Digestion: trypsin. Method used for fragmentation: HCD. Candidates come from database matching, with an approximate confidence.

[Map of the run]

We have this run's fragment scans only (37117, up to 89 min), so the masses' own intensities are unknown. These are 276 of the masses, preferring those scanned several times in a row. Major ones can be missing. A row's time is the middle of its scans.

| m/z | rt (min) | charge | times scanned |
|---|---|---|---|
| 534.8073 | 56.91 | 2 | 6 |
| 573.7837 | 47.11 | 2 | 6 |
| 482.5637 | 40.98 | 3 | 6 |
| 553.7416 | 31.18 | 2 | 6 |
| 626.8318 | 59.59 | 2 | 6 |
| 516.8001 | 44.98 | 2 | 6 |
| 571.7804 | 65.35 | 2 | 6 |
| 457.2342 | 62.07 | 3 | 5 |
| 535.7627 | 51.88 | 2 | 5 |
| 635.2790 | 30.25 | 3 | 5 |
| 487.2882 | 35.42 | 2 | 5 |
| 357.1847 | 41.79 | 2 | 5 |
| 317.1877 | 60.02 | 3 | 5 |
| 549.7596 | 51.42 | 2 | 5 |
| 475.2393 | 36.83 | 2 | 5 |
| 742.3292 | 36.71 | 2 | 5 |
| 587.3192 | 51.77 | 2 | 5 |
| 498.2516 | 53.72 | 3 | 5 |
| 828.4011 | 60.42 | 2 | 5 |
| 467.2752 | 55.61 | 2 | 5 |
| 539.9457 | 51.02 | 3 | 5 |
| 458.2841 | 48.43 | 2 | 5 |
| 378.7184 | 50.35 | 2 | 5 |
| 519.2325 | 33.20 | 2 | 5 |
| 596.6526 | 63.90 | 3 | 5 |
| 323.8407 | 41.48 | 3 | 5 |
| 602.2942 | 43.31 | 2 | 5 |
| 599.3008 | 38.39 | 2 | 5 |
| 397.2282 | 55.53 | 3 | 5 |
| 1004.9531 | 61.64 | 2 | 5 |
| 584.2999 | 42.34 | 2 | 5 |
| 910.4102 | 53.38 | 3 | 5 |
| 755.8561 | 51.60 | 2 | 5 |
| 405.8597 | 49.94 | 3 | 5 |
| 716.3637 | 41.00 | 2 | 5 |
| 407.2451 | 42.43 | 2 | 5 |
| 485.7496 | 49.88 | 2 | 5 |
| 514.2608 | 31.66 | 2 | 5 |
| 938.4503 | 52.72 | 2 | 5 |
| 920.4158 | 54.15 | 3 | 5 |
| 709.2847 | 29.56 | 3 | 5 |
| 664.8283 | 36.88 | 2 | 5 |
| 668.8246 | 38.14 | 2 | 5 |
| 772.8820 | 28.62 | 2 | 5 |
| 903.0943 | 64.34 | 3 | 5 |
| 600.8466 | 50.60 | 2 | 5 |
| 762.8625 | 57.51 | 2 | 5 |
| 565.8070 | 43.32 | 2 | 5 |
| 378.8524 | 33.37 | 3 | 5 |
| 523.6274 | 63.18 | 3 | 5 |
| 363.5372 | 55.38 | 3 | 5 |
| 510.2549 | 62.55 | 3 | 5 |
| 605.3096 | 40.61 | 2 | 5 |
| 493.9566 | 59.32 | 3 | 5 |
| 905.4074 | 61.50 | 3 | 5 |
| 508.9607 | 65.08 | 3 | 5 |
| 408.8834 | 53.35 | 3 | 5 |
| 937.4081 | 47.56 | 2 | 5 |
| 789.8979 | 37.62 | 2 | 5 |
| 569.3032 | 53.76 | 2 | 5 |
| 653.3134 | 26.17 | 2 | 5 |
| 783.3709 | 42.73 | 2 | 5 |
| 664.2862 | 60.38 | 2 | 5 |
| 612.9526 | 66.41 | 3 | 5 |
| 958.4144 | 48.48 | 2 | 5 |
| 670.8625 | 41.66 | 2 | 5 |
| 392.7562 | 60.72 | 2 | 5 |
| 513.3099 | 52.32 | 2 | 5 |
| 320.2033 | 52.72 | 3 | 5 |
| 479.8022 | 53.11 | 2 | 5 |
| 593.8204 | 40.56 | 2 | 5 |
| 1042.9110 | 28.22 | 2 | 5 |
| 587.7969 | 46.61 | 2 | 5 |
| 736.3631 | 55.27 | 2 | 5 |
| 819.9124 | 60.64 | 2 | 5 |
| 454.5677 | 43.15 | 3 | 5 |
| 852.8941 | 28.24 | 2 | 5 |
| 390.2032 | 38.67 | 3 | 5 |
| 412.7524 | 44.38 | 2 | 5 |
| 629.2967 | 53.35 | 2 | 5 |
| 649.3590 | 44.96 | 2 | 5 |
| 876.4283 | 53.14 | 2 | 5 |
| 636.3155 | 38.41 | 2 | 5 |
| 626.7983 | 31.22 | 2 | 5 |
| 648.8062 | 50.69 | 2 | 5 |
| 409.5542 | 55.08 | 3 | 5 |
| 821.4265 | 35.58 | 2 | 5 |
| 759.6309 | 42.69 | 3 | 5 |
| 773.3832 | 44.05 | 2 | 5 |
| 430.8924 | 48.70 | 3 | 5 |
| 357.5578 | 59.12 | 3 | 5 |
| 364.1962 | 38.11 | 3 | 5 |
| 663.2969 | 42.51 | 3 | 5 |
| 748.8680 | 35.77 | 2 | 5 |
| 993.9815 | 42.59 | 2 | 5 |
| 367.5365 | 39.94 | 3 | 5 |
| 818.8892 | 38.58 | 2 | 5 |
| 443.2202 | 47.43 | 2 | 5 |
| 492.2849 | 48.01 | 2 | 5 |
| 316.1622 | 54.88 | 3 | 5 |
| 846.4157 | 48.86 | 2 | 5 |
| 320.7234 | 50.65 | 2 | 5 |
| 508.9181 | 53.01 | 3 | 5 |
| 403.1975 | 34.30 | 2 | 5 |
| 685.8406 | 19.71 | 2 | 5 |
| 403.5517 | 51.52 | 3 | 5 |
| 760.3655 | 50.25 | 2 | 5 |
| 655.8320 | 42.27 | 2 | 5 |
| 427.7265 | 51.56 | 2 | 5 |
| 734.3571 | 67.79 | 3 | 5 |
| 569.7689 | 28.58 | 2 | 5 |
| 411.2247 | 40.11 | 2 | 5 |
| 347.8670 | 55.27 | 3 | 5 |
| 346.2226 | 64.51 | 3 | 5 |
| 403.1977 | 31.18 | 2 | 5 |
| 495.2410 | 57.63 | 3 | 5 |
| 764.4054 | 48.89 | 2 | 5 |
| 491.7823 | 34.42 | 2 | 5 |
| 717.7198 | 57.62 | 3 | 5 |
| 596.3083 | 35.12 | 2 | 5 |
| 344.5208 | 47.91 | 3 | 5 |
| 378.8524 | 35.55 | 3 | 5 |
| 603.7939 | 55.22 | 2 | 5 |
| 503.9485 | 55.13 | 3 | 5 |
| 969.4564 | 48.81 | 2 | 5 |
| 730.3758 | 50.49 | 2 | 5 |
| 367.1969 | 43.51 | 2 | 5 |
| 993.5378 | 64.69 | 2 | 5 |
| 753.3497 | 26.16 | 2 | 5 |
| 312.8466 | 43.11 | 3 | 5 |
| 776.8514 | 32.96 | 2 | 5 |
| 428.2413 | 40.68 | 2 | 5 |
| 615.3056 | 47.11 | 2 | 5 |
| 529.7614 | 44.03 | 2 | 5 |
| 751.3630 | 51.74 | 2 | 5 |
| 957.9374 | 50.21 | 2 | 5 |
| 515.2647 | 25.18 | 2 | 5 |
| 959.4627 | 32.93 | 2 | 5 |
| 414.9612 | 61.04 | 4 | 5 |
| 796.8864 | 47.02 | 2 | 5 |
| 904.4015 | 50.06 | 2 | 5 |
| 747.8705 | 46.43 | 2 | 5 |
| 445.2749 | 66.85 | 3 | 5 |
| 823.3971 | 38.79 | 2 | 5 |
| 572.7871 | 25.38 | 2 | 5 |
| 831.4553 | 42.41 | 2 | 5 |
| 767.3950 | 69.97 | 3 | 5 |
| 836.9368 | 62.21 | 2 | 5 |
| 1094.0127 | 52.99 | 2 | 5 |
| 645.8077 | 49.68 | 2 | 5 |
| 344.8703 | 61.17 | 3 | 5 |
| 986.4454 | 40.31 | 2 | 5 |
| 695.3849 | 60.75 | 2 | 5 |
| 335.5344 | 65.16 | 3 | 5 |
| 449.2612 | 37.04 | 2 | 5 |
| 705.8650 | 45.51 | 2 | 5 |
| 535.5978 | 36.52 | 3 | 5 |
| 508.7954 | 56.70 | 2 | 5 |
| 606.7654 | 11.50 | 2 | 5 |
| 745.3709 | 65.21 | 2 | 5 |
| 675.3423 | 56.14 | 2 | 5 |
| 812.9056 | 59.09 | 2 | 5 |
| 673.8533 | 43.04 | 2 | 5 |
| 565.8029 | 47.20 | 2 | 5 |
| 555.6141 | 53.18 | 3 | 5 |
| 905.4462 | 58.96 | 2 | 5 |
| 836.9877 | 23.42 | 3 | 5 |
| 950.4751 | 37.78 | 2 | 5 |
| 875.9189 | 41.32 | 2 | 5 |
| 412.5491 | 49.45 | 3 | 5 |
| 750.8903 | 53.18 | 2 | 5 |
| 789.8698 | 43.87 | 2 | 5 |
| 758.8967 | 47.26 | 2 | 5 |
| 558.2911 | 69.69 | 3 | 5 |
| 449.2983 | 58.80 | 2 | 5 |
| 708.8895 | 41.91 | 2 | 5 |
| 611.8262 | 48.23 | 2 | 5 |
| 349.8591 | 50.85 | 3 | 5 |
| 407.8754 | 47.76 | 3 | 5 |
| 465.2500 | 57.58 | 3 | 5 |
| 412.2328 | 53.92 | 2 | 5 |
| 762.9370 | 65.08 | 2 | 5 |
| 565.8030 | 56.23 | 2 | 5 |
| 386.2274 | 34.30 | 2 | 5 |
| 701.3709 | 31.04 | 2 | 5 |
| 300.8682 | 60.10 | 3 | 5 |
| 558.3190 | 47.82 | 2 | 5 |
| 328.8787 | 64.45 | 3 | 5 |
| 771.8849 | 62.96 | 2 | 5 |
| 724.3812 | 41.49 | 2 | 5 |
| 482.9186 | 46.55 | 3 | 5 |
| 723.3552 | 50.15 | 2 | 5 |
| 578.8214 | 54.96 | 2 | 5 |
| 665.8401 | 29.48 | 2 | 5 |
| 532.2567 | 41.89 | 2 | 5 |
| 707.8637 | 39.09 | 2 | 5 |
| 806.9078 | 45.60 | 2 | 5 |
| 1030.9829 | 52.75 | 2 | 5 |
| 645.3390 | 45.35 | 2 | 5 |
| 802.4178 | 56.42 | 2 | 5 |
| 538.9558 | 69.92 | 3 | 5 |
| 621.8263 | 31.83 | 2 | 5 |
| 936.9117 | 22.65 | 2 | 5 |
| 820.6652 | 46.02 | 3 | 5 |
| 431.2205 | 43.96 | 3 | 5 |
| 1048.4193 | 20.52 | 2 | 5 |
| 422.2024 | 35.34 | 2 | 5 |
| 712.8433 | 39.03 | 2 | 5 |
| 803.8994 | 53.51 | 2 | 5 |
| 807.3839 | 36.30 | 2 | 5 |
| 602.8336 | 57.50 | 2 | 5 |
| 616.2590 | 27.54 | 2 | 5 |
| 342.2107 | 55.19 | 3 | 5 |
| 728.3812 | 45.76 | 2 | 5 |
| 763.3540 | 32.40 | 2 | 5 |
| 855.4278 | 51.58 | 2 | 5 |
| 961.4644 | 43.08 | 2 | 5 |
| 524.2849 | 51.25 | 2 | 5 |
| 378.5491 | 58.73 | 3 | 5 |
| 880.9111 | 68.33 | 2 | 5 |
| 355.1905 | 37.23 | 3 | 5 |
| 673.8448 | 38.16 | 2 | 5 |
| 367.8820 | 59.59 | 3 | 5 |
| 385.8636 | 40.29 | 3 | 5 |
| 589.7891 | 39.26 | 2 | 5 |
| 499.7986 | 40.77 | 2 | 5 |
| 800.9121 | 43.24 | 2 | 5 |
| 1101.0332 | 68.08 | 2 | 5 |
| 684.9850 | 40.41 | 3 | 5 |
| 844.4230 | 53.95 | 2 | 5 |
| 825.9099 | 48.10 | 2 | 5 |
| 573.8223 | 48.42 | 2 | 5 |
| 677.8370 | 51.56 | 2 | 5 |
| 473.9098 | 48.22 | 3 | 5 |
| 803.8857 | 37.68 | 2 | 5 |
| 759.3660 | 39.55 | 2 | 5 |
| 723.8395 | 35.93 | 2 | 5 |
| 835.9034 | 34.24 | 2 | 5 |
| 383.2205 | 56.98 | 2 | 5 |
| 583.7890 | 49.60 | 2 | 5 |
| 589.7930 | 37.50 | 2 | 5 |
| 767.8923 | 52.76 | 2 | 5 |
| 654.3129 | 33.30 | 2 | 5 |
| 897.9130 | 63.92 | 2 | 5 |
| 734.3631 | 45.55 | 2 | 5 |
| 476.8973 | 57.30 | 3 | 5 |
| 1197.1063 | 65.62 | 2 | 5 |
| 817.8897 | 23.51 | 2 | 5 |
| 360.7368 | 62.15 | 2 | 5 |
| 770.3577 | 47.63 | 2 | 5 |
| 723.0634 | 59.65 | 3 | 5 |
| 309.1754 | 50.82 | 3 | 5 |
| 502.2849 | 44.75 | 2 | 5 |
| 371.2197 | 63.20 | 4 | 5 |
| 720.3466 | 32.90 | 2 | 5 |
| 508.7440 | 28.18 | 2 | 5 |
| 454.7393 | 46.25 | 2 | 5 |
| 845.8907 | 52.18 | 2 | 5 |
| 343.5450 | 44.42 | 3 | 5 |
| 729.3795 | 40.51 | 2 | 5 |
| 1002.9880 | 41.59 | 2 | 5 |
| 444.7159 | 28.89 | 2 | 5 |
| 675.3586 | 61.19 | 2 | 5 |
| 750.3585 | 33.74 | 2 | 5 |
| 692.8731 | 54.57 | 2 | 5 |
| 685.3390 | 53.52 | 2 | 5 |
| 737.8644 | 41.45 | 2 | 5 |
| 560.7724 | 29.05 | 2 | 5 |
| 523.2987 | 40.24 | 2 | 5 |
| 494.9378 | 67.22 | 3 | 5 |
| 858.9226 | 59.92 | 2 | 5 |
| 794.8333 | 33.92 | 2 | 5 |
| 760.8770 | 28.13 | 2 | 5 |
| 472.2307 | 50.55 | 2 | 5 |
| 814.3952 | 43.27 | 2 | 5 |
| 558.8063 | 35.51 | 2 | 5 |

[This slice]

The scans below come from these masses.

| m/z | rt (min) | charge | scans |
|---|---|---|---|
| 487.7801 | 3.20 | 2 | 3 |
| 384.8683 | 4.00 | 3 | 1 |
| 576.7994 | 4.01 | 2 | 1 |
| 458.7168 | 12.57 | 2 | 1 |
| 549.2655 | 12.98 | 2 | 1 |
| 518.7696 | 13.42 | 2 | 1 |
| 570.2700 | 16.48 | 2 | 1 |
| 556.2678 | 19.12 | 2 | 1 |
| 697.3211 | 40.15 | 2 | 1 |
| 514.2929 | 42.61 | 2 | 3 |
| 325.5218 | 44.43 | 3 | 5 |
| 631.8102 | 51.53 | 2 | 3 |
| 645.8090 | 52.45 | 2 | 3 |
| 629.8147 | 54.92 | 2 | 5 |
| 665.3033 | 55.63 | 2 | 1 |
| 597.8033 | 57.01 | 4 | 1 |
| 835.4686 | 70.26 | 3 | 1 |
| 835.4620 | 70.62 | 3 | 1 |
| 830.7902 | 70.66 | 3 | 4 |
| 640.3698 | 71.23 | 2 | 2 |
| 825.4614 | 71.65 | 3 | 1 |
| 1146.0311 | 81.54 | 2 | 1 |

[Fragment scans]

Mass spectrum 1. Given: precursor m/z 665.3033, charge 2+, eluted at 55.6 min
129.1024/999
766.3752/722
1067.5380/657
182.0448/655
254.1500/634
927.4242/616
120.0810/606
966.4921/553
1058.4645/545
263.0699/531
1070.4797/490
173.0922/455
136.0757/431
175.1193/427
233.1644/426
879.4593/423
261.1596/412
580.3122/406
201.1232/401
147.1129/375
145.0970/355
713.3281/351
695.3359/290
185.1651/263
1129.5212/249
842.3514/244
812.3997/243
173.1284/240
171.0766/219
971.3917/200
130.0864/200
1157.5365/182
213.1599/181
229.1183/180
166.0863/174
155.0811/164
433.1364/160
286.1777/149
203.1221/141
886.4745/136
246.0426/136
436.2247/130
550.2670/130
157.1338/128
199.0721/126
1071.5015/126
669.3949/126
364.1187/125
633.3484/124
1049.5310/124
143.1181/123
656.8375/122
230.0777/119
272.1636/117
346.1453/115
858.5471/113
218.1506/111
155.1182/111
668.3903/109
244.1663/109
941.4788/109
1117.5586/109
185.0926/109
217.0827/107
ID: DM(+15.99)TSLADYLER - very strong, 99%
Fragment annotation: 175.1193: y1 | 580.3122: y4 | 695.3359: y5 | 766.3752: y6 | 879.4593: y7 | 966.4921: y8 | 1067.5380: y9 | 263.0699: b2 | 364.1187: b3 | 1049.5310: y9-H2O | 199.0721: b2-CH4SO | 433.1364: b4-H2O | 254.1500: internal-SLA-H2O | 272.1636: internal-SLA | 136.0757: imm(Y)

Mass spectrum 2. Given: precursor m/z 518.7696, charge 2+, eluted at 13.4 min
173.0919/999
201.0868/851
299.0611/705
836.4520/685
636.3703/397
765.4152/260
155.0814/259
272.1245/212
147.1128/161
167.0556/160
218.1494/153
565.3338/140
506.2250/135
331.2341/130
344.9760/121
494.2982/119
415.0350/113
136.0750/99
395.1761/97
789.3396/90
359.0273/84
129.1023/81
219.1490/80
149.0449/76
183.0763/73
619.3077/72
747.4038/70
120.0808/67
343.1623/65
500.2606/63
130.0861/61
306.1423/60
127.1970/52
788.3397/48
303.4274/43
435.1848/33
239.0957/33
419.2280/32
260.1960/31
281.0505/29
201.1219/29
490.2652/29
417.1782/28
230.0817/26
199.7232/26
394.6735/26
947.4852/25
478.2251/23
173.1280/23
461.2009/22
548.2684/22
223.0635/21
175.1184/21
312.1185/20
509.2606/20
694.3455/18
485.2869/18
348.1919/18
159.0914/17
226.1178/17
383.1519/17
ID: AEAEAAYIAK - very strong, 99%
Fragment annotation: 147.1128: y1 | 218.1494: y2 | 331.2341: y3 | 494.2982: y4 | 565.3338: y5 | 636.3703: y6 | 765.4152: y7 | 836.4520: y8 | 201.0868: b2 | 272.1245: b3 | 129.1023: y1-H2O | 130.0861: y1-NH3 | 201.1219: y2-NH3 | 747.4038: y7-H2O | 947.4852: y9-H2O | 183.0763: b2-H2O | 383.1519: b4-H2O | 173.0919: a2 | 306.1423: internal-AAY | 343.1623: internal-AEAA | 348.1919: internal-AYI | 419.2280: internal-AAYI | 435.1848: internal-EAAY | 136.0750: imm(Y)

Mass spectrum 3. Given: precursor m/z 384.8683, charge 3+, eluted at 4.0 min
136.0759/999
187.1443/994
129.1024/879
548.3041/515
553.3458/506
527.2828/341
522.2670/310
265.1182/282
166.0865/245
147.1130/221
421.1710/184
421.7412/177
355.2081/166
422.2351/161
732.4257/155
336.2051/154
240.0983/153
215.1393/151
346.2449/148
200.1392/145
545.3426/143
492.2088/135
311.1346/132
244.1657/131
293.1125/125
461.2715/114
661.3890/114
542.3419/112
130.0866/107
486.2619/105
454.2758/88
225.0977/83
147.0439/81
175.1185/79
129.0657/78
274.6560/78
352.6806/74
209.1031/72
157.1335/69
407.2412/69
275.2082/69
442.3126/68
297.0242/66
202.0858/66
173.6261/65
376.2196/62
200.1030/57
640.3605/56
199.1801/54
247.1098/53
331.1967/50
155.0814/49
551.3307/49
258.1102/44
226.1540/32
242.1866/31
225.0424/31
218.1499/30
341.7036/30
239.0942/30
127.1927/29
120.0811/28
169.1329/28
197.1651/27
ID: YEQALSDAKK - very strong, 99%
Fragment annotation: 147.1130: y1 | 275.2082: y2 | 346.2449: y3 | 173.6261: y3++ | 461.2715: y4 | 548.3041: y5 | 274.6560: y5++ | 661.3890: y6 | 331.1967: y6++ | 732.4257: y7 | 293.1125: b2 | 421.1710: b3 | 492.2088: b4 | 129.1024: y1-H2O | 130.0866: y1-NH3 | 421.7412: y8-H2O++ | 422.2351: y8-NH3++ | 486.2619: y9-H2O++ | 265.1182: a2 | 136.0759: imm(Y)

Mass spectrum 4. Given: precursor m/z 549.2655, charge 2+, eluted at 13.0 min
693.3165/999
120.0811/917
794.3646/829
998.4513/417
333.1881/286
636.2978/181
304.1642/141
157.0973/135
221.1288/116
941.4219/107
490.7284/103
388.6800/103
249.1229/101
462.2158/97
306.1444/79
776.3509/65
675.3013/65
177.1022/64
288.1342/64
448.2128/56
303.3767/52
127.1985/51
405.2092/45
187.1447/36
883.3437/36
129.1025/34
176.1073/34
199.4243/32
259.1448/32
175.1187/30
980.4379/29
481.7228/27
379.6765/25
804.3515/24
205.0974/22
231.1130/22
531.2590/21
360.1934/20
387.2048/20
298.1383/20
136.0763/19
ID: VGFTGSTDTGR - very strong, 99%
Fragment annotation: 175.1187: y1 | 333.1881: y3 | 448.2128: y4 | 636.2978: y6 | 693.3165: y7 | 794.3646: y8 | 941.4219: y9 | 998.4513: y10 | 157.0973: b2 | 304.1642: b3 | 405.2092: b4 | 675.3013: y7-H2O | 776.3509: y8-H2O | 388.6800: y8-H2O++ | 462.2158: y9-H2O++ | 980.4379: y10-H2O | 490.7284: y10-H2O++ | 387.2048: b4-H2O | 531.2590: b6-H2O | 129.1025: a2 | 177.1022: internal-GF-CO | 205.0974: internal-GF | 221.1288: internal-FT-CO | 231.1130: internal-FT-H2O | 249.1229: internal-FT | 288.1342: internal-GFT-H2O | 306.1444: internal-GFT | 120.0811: imm(F)

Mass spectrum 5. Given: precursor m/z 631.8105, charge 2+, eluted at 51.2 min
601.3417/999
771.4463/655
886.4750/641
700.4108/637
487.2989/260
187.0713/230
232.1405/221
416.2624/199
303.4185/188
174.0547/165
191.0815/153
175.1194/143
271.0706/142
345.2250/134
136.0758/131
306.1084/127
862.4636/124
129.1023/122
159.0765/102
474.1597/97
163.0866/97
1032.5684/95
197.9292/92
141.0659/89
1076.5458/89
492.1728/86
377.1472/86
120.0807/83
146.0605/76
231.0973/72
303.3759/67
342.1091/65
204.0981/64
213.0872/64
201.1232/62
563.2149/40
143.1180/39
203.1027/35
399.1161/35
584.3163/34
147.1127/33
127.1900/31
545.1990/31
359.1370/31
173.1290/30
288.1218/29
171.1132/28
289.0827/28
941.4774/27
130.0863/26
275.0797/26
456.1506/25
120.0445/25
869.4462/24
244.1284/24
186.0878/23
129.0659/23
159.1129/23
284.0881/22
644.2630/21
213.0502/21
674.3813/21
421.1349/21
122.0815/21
ID: ADW(+3.99)DAVNAAIGR - weak, 45% or ADW(+3.99)DAVNAALGR - weak, 45%
Mass alone cannot separate the I and L versions.
Fragment annotation, taking the likeliest candidate: 175.1194: y1 | 232.1405: y2 | 345.2250: y3 | 416.2624: y4 | 487.2989: y5 | 601.3417: y6 | 700.4108: y7 | 771.4463: y8 | 886.4750: y9 | 1076.5458: y10 | 187.0713: b2 | 377.1472: b3 | 492.1728: b4 | 563.2149: b5 | 584.3163: y6-NH3 | 869.4462: y9-NH3 | 359.1370: b3-H2O | 474.1597: b4-H2O | 545.1990: b5-H2O | 644.2630: b6-H2O | 159.0765: a2 | 143.1180: internal-AV-CO | 171.1132: internal-AV | 186.0878: internal-NA | 306.1084: internal-DW(+3.99) | 421.1349: internal-DW(+3.99)D

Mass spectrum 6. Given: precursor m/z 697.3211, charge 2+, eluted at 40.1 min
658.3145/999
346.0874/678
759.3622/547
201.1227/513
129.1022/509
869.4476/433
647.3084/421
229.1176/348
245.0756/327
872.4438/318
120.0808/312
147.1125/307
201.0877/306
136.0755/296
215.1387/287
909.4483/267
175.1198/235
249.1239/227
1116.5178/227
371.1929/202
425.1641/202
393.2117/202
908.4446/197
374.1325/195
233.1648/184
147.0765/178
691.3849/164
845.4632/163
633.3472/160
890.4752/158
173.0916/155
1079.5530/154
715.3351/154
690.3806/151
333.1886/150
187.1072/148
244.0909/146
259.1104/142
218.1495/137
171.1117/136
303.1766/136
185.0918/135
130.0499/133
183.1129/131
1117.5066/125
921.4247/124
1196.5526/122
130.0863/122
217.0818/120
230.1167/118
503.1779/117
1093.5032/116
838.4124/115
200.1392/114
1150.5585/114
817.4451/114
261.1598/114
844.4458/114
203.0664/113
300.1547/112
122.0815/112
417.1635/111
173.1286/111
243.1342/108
ID: EFDELTPEEQR selected as M+1 - very strong, 99%
Fragment annotation: 175.1198: y1 | 303.1766: y2 | 658.3145: y5 | 759.3622: y6 | 872.4438: y7 | 1116.5178: y9 | 259.1104: b2-H2O | 374.1325: b3-H2O | 503.1779: b4-H2O | 249.1239: a2 | 120.0808: imm(F)

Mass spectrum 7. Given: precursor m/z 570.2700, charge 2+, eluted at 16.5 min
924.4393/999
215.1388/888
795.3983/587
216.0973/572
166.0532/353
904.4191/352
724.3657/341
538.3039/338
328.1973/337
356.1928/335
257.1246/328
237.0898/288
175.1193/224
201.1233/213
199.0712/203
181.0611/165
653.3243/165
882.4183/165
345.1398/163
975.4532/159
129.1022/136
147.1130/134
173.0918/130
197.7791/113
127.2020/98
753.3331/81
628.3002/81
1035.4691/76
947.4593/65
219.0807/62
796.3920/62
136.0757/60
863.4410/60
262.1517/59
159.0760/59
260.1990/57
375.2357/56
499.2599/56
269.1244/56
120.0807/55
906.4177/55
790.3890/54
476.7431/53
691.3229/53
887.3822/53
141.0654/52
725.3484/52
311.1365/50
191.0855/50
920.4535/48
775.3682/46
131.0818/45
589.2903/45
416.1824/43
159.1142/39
ID: SQEAADYLSR - very strong, 99%
Fragment annotation: 175.1193: y1 | 262.1517: y2 | 375.2357: y3 | 538.3039: y4 | 653.3243: y5 | 724.3657: y6 | 795.3983: y7 | 924.4393: y8 | 216.0973: b2 | 345.1398: b3 | 416.1824: b4 | 906.4177: y8-H2O | 1035.4691: y9-NH3 | 199.0712: b2-NH3 | 201.1233: internal-LS | 136.0757: imm(Y)

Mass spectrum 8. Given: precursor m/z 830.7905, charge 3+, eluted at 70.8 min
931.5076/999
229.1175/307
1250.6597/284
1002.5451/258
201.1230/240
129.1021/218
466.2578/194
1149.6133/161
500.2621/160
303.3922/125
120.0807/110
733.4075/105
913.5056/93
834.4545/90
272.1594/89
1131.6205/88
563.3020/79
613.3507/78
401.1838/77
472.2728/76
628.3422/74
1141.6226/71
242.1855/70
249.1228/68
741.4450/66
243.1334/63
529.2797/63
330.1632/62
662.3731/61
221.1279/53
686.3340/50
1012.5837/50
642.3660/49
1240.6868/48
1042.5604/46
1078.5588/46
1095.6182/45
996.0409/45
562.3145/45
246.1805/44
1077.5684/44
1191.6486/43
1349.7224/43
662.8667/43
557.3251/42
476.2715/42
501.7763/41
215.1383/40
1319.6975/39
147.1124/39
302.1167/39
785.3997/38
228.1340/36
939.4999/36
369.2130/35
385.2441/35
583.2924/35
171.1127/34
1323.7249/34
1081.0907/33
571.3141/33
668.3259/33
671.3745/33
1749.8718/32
ID: VETGILKPGM(+15.99)VVTFAPTGLSTEVK - very strong, 99%
Fragment annotation: 147.1124: y1 | 246.1805: y2 | 476.2715: y4 | 563.3020: y5 | 733.4075: y7 | 834.4545: y8 | 931.5076: y9 | 466.2578: y9++ | 1002.5451: y10 | 501.7763: y10++ | 1149.6133: y11 | 1250.6597: y12 | 1349.7224: y13 | 939.4999: y18++ | 996.0409: y19++ | 1081.0907: y21++ | 1131.6205: y22++ | 229.1175: b2 | 330.1632: b3 | 613.3507: b6 | 741.4450: b7 | 1042.5604: b10 | 1141.6226: b11 | 571.3141: b11++ | 1240.6868: b12 | 671.3745: b13++ | 129.1021: y1-H2O | 913.5056: y9-H2O | 562.3145: b11-H2O++ | 1323.7249: b13-H2O | 662.3731: b13-H2O++ | 662.8667: b13-NH3++ | 201.1230: a2 | 171.1127: internal-GI | 221.1279: internal-TF-CO | 242.1855: internal-LK | 249.1228: internal-TF | 272.1594: internal-TGI | 302.1167: internal-PGM(+15.99) | 369.2130: internal-PTGL | 385.2441: internal-TGIL | 401.1838: internal-PGM(+15.99)V | 120.0807: imm(F)

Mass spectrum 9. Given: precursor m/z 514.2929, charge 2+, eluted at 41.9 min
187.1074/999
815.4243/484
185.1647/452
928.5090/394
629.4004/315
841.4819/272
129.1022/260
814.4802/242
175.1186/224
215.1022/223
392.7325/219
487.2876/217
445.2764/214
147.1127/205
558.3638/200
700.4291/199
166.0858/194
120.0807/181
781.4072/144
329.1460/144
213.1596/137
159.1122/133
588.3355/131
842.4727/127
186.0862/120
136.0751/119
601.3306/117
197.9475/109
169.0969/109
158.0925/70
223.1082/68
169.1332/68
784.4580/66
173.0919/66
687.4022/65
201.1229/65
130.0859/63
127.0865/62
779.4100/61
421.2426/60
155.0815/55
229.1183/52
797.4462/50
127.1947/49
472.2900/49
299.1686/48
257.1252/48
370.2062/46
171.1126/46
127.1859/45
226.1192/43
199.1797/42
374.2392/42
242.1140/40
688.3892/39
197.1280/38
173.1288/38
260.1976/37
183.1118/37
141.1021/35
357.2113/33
ID: VSGPVEQALK - very strong, 99%
Fragment annotation: 147.1127: y1 | 260.1976: y2 | 588.3355: y5 | 687.4022: y6 | 784.4580: y7 | 392.7325: y7++ | 841.4819: y8 | 421.2426: y8++ | 928.5090: y9 | 187.1074: b2 | 129.1022: y1-H2O | 130.0859: y1-NH3 | 169.0969: b2-H2O | 226.1192: b3-H2O | 159.1122: a2 | 242.1140: internal-SGP | 329.1460: internal-EQA

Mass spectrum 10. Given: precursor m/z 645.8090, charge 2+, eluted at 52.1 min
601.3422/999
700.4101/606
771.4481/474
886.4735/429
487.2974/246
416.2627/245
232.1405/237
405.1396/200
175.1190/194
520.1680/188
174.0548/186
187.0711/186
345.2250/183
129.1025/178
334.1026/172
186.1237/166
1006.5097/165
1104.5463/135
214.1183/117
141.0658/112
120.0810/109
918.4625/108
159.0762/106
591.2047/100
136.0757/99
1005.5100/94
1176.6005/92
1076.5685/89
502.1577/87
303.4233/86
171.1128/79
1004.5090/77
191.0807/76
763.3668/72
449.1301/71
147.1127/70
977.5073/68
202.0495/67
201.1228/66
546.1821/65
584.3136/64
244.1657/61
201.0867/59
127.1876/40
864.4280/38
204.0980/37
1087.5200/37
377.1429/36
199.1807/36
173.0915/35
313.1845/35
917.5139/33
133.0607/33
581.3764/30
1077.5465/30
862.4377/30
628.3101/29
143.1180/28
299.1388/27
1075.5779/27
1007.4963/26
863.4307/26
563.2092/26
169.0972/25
ID: ADW(+31.99)DAVNAAIGR - weak, 45% or ADW(+31.99)DAVNAALGR - weak, 45%
Mass alone cannot separate the I and L versions.
Fragment annotation, taking the likeliest candidate: 175.1190: y1 | 232.1405: y2 | 345.2250: y3 | 416.2627: y4 | 487.2974: y5 | 601.3422: y6 | 700.4101: y7 | 771.4481: y8 | 886.4735: y9 | 1104.5463: y10 | 187.0711: b2 | 405.1396: b3 | 520.1680: b4 | 591.2047: b5 | 584.3136: y6-NH3 | 1087.5200: y10-NH3 | 502.1577: b4-H2O | 159.0762: a2 | 377.1429: a3 | 563.2092: a5 | 143.1180: internal-AV-CO | 171.1128: internal-AV | 186.1237: internal-VN-CO | 214.1183: internal-VN | 313.1845: internal-AAIG | 334.1026: internal-DW(+31.99) | 449.1301: internal-DW(+31.99)D

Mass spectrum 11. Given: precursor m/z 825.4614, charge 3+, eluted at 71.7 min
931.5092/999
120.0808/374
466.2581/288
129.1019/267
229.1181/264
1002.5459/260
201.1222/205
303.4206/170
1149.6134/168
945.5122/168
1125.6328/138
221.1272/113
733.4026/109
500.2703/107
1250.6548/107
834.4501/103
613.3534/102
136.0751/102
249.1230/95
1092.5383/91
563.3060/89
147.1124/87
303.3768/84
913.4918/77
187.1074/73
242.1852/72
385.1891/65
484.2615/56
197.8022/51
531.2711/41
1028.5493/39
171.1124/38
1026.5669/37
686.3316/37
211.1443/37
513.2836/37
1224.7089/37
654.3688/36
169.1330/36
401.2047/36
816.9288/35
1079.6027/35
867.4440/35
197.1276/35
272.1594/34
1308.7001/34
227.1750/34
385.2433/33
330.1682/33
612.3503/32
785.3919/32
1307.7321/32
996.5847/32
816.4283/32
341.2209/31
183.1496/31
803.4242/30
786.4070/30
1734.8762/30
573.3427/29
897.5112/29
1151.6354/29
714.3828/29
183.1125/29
Relative to scan 8, this peptide measures about 15.99 Da lighter. Recurring here: scan 8's y5, y7, y8, y9, y9++, y10, y11 and y12. Shifted by that mass: that scan's b10 to 1026.5669, b11 to 1125.6328, b12 to 1224.7089.
ID: VETGILKPGMVVTFAPTGLSTEVK - very strong, 99%
Fragment annotation: 147.1124: y1 | 563.3060: y5 | 733.4026: y7 | 834.4501: y8 | 931.5092: y9 | 466.2581: y9++ | 1002.5459: y10 | 1149.6134: y11 | 1250.6548: y12 | 229.1181: b2 | 330.1682: b3 | 500.2703: b5 | 613.3534: b6 | 1026.5669: b10 | 1125.6328: b11 | 1224.7089: b12 | 129.1019: y1-H2O | 913.4918: y9-H2O | 1307.7321: b13-H2O | 654.3688: b13-H2O++ | 201.1222: a2 | 171.1124: internal-GI | 221.1272: internal-TF-CO | 227.1750: internal-IL | 242.1852: internal-LK | 249.1230: internal-TF | 272.1594: internal-TGI | 385.1891: internal-PGMV | 385.2433: internal-TGIL | 401.2047: internal-ETGI | 484.2615: internal-PGMVV | 120.0808: imm(F)

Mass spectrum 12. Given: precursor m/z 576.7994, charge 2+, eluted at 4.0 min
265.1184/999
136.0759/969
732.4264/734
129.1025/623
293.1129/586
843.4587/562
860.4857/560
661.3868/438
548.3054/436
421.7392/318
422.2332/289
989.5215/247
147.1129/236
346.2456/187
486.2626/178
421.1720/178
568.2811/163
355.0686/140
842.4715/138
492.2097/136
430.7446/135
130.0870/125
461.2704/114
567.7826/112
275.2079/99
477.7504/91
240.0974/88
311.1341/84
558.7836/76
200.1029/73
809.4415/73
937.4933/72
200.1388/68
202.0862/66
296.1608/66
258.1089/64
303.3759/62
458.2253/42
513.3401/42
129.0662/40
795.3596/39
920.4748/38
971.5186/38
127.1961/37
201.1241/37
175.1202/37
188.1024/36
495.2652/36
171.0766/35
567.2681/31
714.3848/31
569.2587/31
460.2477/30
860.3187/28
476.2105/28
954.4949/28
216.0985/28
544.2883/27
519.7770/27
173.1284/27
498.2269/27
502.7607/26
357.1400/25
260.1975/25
Same neutral mass as scan 3, in a different charge state and at about the same time. The peaks in common include scan 3's b4, y1, y2, y3, y4, y5, y6 and y7.
ID: YEQALSDAKK - very strong, 99%
Fragment annotation: 147.1129: y1 | 275.2079: y2 | 346.2456: y3 | 461.2704: y4 | 548.3054: y5 | 661.3868: y6 | 732.4264: y7 | 860.4857: y8 | 430.7446: y8++ | 989.5215: y9 | 495.2652: y9++ | 293.1129: b2 | 421.1720: b3 | 492.2097: b4 | 129.1025: y1-H2O | 130.0870: y1-NH3 | 842.4715: y8-H2O | 843.4587: y8-NH3 | 421.7392: y8-H2O++ | 422.2332: y8-NH3++ | 971.5186: y9-H2O | 486.2626: y9-H2O++ | 265.1184: a2 | 568.2811: precursor-NH3++ | 173.1284: internal-LS-CO | 200.1029: internal-QA | 200.1388: internal-AK | 201.1241: internal-LS | 240.0974: internal-EQ-H2O | 258.1089: internal-EQ | 136.0759: imm(Y)

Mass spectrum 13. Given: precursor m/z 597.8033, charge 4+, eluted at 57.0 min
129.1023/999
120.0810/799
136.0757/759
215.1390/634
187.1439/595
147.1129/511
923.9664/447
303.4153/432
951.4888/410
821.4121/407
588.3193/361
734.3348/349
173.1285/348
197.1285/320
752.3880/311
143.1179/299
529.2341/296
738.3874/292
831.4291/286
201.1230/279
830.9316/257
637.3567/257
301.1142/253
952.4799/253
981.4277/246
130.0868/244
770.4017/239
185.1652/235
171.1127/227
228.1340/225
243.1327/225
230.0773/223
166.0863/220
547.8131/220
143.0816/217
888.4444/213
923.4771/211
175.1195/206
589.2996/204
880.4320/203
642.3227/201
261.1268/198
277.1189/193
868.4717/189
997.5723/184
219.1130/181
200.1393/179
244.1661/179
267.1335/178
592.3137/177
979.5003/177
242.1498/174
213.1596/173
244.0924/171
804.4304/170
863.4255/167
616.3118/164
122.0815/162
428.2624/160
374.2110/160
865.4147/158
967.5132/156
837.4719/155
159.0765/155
ID: AANDAVAN(+0.98)GQSDVVKERDDAITK - moderate, 65% or AANDAVANGQSDVVKERDDAITK selected as M+1 - very weak, 25%
Either deamidation, or the instrument picked a heavier isotope.
Fragment annotation, taking the likeliest candidate: 147.1129: y1 | 637.3567: y11++ | 738.3874: y13++ | 830.9316: y15++ | 888.4444: y16++ | 923.9664: y17++ | 616.3118: y17+++ | 143.0816: b2 | 129.1023: y1-H2O | 130.0868: y1-NH3 | 831.4291: y15++ M+1

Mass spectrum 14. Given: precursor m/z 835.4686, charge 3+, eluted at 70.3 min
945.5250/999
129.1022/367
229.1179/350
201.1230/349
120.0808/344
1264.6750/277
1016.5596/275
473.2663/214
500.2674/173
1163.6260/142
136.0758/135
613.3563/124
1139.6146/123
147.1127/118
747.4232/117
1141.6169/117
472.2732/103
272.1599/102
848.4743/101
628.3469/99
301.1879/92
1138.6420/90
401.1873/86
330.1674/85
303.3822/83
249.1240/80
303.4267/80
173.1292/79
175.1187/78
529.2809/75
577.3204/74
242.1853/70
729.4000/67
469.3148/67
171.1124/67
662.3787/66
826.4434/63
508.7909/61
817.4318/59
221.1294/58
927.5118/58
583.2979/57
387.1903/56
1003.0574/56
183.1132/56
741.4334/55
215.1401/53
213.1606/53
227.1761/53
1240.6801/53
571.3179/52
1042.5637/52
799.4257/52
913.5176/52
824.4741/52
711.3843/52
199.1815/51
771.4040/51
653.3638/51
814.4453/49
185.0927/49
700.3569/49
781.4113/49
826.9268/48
Compared with scan 8, this peptide measures about 14.03 Da heavier. Shared peaks include scan 8's b2, b3, b6, b10, b11, b11++, b12 and y1. Moved by the same mass, divided by the ion's charge: scan 8's y8 to 848.4743, y9 to 945.5250, y9++ to 473.2663, y10 to 1016.5596, y10++ to 508.7909.
ID: VETGILKPGM(+15.99)VVTFAPTGLSTE(+14.02)VK - moderate, 65% or VETGILKP(+15.99)GMVVTFAPTGLSTE(+14.02)VK - very weak, 20% or other - very weak, 15%
Localization is not certain.
Fragment annotation, taking the likeliest candidate: 147.1127: y1 | 577.3204: y5 | 747.4232: y7 | 848.4743: y8 | 945.5250: y9 | 473.2663: y9++ | 1016.5596: y10 | 508.7909: y10++ | 1163.6260: y11 | 1264.6750: y12 | 1003.0574: y19++ | 1138.6420: y22++ | 229.1179: b2 | 330.1674: b3 | 387.1903: b4 | 500.2674: b5 | 613.3563: b6 | 1042.5637: b10 | 1141.6169: b11 | 571.3179: b11++ | 1240.6801: b12 | 129.1022: y1-H2O | 472.2732: y4-H2O | 927.5118: y9-H2O | 662.3787: b13-H2O++ | 201.1230: a2 | 171.1124: internal-GI | 199.1815: internal-IL-CO | 221.1294: internal-TF-CO | 227.1761: internal-IL | 242.1853: internal-LK | 249.1240: internal-TF | 272.1599: internal-TGI | 401.1873: internal-PGM(+15.99)V | 120.0808: imm(F)

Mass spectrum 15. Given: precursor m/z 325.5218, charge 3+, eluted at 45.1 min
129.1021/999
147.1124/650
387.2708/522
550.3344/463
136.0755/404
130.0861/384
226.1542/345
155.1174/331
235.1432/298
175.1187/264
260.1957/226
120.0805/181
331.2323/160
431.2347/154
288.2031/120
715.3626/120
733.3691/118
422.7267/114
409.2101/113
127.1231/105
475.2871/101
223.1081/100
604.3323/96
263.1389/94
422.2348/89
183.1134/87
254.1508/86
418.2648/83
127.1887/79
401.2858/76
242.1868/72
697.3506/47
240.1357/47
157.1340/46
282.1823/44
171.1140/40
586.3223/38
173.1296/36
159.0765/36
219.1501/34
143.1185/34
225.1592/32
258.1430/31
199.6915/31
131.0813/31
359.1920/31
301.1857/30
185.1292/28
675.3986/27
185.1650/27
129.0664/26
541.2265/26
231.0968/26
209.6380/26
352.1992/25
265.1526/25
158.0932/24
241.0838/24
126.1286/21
ID: LKEEGSAIK - very strong, 99%
Fragment annotation: 147.1124: y1 | 260.1957: y2 | 331.2323: y3 | 418.2648: y4 | 209.6380: y4++ | 475.2871: y5 | 604.3323: y6 | 733.3691: y7 | 431.2347: y8++ | 242.1868: b2 | 715.3626: b7 | 129.1021: y1-H2O | 130.0861: y1-NH3 | 586.3223: y6-H2O | 422.2348: y8-H2O++ | 422.7267: y8-NH3++ | 225.1592: b2-NH3 | 697.3506: b7-H2O

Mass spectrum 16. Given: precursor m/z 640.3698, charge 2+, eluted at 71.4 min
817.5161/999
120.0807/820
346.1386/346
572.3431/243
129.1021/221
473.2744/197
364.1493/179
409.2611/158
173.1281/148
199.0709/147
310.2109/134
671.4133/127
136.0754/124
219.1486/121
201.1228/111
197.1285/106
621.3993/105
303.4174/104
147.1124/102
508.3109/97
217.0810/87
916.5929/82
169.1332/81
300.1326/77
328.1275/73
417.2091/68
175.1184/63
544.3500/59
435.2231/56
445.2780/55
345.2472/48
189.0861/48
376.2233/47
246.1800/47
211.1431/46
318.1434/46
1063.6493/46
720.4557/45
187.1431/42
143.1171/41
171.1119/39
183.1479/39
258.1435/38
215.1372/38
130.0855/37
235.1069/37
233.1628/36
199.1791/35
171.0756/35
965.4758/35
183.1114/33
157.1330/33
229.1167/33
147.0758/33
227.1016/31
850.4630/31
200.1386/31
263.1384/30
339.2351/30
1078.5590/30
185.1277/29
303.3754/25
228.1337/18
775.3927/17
ID: ESFVPVLYVVK - very strong, 99%
Fragment annotation: 147.1124: y1 | 246.1800: y2 | 345.2472: y3 | 508.3109: y4 | 621.3993: y5 | 720.4557: y6 | 817.5161: y7 | 409.2611: y7++ | 1063.6493: y9 | 217.0810: b2 | 364.1493: b3 | 129.1021: y1-H2O | 130.0855: y1-NH3 | 199.0709: b2-H2O | 346.1386: b3-H2O | 189.0861: a2 | 169.1332: internal-VP-CO | 197.1285: internal-VP | 235.1069: internal-SF | 263.1384: internal-YV | 310.2109: internal-PVL | 376.2233: internal-VLY | 473.2744: internal-PVLY | 572.3431: internal-PVLYV | 671.4133: internal-PVLYVV | 120.0807: imm(F) | 136.0754: imm(Y)

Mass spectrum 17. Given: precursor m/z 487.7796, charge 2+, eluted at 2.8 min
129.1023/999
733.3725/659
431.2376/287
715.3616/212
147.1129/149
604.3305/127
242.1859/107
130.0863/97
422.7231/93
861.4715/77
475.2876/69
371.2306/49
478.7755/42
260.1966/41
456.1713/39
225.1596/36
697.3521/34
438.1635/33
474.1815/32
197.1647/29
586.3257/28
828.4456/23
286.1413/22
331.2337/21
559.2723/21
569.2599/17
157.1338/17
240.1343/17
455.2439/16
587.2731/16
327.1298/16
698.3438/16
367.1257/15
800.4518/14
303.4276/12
Same neutral mass as scan 15, in a different charge state, but 42 min earlier. Recurring here: scan 15's b7, y1, y2, y3, y5, y6, y7 and y8++.
ID: LKEEGSAIK - very strong, 99%
Fragment annotation: 147.1129: y1 | 260.1966: y2 | 331.2337: y3 | 475.2876: y5 | 604.3305: y6 | 733.3725: y7 | 861.4715: y8 | 431.2376: y8++ | 242.1859: b2 | 371.2306: b3 | 715.3616: b7 | 828.4456: b8 | 129.1023: y1-H2O | 130.0863: y1-NH3 | 422.7231: y8-NH3++ | 225.1596: b2-NH3 | 697.3521: b7-H2O | 800.4518: a8 | 478.7755: precursor-H2O++

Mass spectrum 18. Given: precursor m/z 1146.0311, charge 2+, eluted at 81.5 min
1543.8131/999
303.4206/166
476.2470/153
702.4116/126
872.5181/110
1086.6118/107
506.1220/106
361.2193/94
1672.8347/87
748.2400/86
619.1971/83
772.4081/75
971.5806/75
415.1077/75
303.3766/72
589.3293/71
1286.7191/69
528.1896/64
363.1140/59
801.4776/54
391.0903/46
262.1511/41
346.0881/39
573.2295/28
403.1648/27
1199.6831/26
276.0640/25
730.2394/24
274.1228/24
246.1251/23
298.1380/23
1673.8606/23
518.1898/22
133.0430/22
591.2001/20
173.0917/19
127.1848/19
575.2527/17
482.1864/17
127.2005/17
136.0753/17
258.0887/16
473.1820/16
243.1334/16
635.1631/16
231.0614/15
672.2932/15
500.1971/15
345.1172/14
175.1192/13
ID: DDDC(+57.02)LEPC(+57.02)SLDVAVLIDVSR - very strong, 99%
Fragment annotation: 175.1192: y1 | 262.1511: y2 | 361.2193: y3 | 476.2470: y4 | 589.3293: y5 | 702.4116: y6 | 801.4776: y7 | 872.5181: y8 | 971.5806: y9 | 1086.6118: y10 | 1199.6831: y11 | 1286.7191: y12 | 1543.8131: y14 | 772.4081: y14++ | 1672.8347: y15 | 231.0614: b2 | 346.0881: b3 | 506.1220: b4 | 619.1971: b5 | 748.2400: b6 | 730.2394: b6-H2O | 243.1334: internal-LE | 246.1251: internal-C(+57.02)L-CO | 258.0887: internal-PC(+57.02) | 274.1228: internal-C(+57.02)L | 276.0640: internal-DC(+57.02) | 391.0903: internal-DDC(+57.02) | 403.1648: internal-C(+57.02)LE | 518.1898: internal-DC(+57.02)LE | 573.2295: internal-PC(+57.02)SLD | 133.0430: imm(C(cam))

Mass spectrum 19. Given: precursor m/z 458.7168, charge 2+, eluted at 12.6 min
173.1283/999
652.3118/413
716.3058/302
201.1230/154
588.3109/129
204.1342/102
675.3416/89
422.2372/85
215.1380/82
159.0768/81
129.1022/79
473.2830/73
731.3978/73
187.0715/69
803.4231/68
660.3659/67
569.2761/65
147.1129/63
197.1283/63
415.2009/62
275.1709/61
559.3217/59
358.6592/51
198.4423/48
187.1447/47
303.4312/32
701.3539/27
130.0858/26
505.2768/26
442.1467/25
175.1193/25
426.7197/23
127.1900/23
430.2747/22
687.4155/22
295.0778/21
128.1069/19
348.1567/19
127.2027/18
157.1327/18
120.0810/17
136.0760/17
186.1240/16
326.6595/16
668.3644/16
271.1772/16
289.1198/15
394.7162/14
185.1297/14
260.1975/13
ID: SIM(+15.99)M(+15.99)FAGK - very strong, 99%
Fragment annotation: 147.1129: y1 | 204.1342: y2 | 275.1709: y3 | 422.2372: y4 | 569.2761: y5 | 716.3058: y6 | 358.6592: y6++ | 415.2009: y7++ | 201.1230: b2 | 348.1567: b3 | 129.1022: y1-H2O | 130.0858: y1-NH3 | 186.1240: y2-H2O | 505.2768: y5-CH4SO | 652.3118: y6-CH4SO | 326.6595: y6-CH4SO++ | 173.1283: a2 | 426.7197: precursor-CH4SO++ | 295.0778: internal-M(+15.99)M(+15.99) | 442.1467: internal-M(+15.99)M(+15.99)F | 120.0810: imm(F)

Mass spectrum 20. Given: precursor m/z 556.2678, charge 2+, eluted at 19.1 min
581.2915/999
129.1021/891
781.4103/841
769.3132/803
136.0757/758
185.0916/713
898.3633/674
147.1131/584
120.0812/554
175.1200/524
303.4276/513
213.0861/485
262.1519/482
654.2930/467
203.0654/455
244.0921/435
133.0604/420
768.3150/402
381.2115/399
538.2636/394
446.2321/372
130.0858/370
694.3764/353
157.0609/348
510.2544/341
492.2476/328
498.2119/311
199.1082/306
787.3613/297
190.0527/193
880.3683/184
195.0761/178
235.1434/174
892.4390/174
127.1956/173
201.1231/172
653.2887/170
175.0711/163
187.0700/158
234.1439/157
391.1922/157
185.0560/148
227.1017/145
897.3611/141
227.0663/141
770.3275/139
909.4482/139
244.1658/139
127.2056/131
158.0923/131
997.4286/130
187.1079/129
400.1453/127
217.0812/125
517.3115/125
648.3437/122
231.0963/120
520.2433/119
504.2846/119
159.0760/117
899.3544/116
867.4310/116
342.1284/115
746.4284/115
ID: SDQSIAEFSK - very strong, 99%
Fragment annotation: 147.1131: y1 | 234.1439: y2 | 381.2115: y3 | 510.2544: y4 | 581.2915: y5 | 694.3764: y6 | 781.4103: y7 | 203.0654: b2 | 129.1021: y1-H2O | 130.0858: y1-NH3 | 492.2476: y4-H2O | 892.4390: y8-NH3 | 446.2321: y8-H2O++ | 185.0560: b2-H2O | 400.1453: b4-H2O | 175.0711: a2 | 120.0812: imm(F)

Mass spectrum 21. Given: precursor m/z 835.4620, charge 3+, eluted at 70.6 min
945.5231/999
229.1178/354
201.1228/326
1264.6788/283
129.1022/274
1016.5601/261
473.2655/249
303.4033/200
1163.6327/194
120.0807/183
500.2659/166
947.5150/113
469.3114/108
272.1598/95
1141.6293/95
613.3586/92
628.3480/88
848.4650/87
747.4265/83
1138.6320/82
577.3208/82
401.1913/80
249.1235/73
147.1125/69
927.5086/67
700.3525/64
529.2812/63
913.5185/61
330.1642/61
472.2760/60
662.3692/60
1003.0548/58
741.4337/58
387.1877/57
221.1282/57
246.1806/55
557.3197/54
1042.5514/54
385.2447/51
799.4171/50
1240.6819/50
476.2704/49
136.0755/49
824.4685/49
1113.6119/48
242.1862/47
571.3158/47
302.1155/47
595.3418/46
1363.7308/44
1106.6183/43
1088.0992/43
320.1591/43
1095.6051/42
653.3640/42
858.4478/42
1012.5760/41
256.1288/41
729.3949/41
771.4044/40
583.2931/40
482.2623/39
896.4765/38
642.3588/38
Compared with scan 8, this peptide measures about 14.01 Da heavier. Shared peaks include that scan's b3, b6, b10, b11, b11++, b12, y1 and y2. Shifted by that mass, divided by the ion's charge: scan 8's y5 to 577.3208, y7 to 747.4265, y8 to 848.4650, y9 to 945.5231, y9++ to 473.2655.
ID: VETGILKPGM(+15.99)VVTFAPTGLSTE(+14.02)VK - weak, 55% or VETGILKP(+15.99)GMVVTFAPTGLSTE(+14.02)VK - very weak, 20% or other - very weak, 25%
Localization is not certain.
Fragment annotation, taking the likeliest candidate: 147.1125: y1 | 246.1806: y2 | 577.3208: y5 | 747.4265: y7 | 848.4650: y8 | 945.5231: y9 | 473.2655: y9++ | 1016.5601: y10 | 1163.6327: y11 | 1264.6788: y12 | 1363.7308: y13 | 1003.0548: y19++ | 1088.0992: y21++ | 1138.6320: y22++ | 229.1178: b2 | 330.1642: b3 | 387.1877: b4 | 500.2659: b5 | 613.3586: b6 | 1042.5514: b10 | 1141.6293: b11 | 571.3158: b11++ | 1240.6819: b12 | 129.1022: y1-H2O | 472.2760: y4-H2O | 927.5086: y9-H2O | 482.2623: b5-H2O | 595.3418: b6-H2O | 662.3692: b13-H2O++ | 201.1228: a2 | 221.1282: internal-TF-CO | 242.1862: internal-LK | 249.1235: internal-TF | 256.1288: internal-PTG | 272.1598: internal-TGI | 302.1155: internal-PGM(+15.99) | 320.1591: internal-TFA | 385.2447: internal-TGIL | 120.0807: imm(F)

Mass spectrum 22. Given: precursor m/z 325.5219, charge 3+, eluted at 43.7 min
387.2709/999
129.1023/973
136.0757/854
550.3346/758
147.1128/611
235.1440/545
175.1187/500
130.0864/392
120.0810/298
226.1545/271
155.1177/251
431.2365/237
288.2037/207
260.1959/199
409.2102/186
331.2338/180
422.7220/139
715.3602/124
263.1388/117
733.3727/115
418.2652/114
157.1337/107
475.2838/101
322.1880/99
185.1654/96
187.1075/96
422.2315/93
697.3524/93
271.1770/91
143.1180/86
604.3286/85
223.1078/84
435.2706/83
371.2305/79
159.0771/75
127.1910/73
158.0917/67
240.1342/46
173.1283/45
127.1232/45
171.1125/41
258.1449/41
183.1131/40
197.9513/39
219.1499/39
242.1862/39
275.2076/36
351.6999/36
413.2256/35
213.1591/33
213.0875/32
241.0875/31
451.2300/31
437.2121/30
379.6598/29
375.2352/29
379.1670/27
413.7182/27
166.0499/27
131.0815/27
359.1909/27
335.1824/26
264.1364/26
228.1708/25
The same precursor as scan 15. The peaks in common include scan 15's y1, y2, y3, y4, y5, y6, y7 and y8++.
ID: LKEEGSAIK - very strong, 99%
Fragment annotation: 147.1128: y1 | 260.1959: y2 | 331.2338: y3 | 418.2652: y4 | 475.2838: y5 | 604.3286: y6 | 733.3727: y7 | 431.2365: y8++ | 242.1862: b2 | 371.2305: b3 | 715.3602: b7 | 129.1023: y1-H2O | 130.0864: y1-NH3 | 422.2315: y8-H2O++ | 422.7220: y8-NH3++ | 697.3524: b7-H2O

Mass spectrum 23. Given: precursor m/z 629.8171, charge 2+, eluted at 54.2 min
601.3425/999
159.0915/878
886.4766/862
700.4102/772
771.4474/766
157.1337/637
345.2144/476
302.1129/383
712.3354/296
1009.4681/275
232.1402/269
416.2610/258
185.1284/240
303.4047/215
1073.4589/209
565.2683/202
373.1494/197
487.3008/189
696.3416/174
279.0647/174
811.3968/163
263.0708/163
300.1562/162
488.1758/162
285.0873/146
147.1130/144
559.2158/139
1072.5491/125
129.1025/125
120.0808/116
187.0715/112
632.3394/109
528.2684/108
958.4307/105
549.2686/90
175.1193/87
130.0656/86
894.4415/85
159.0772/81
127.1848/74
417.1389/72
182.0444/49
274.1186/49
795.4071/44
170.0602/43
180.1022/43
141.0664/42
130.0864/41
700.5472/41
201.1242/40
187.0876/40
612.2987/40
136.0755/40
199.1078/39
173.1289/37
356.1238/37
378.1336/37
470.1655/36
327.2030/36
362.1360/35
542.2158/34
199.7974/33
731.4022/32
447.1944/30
ID: ADWDAVNAAIGR - weak, 45% or ADWDAVNAALGR - weak, 45%
Mass alone cannot separate the I and L versions.
Fragment annotation, taking the likeliest candidate: 175.1193: y1 | 232.1402: y2 | 416.2610: y4 | 487.3008: y5 | 601.3425: y6 | 700.4102: y7 | 771.4474: y8 | 886.4766: y9 | 1072.5491: y10 | 187.0715: b2 | 373.1494: b3 | 488.1758: b4 | 559.2158: b5 | 528.2684: y10-NH3++ | 470.1655: b4-H2O | 1009.4681: b10-H2O | 159.0772: a2 | 157.1337: internal-AI-CO | 185.1284: internal-AI | 274.1186: internal-DW-CO | 302.1129: internal-DW | 417.1389: internal-DWD | 159.0915: imm(W)

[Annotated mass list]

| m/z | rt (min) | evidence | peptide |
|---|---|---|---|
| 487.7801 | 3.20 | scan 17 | LKEEGSAIK |
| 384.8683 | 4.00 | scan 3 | YEQALSDAKK |
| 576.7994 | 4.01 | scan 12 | YEQALSDAKK |
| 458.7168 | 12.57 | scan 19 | SIM(+15.99)M(+15.99)FAGK |
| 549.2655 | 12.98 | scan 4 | VGFTGSTDTGR |
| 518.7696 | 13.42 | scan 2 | AEAEAAYIAK |
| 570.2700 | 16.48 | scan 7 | SQEAADYLSR |
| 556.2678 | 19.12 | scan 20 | SDQSIAEFSK |
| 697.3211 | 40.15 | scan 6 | EFDELTPEEQR selected as M+1 |
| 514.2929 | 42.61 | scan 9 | VSGPVEQALK |
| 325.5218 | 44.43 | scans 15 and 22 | LKEEGSAIK |
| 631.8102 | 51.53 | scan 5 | ADW(+3.99)DAVNAAIGR (I or L uncertain) |
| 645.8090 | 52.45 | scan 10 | ADW(+31.99)DAVNAAIGR (I or L uncertain) |
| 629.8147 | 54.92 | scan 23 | ADWDAVNAAIGR (I or L uncertain) |
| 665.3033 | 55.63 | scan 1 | DM(+15.99)TSLADYLER |
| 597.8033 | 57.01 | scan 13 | AANDAVAN(+0.98)GQSDVVKERDDAITK (uncertain) |
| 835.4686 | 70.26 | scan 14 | VETGILKPGM(+15.99)VVTFAPTGLSTE(+14.02)VK (site uncertain) |
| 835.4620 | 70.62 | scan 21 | VETGILKPGM(+15.99)VVTFAPTGLSTE(+14.02)VK (uncertain) |
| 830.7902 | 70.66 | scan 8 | VETGILKPGM(+15.99)VVTFAPTGLSTEVK |
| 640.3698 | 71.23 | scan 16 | ESFVPVLYVVK |
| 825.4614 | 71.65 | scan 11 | VETGILKPGMVVTFAPTGLSTEVK |
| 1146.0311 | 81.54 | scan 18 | DDDC(+57.02)LEPC(+57.02)SLDVAVLIDVSR |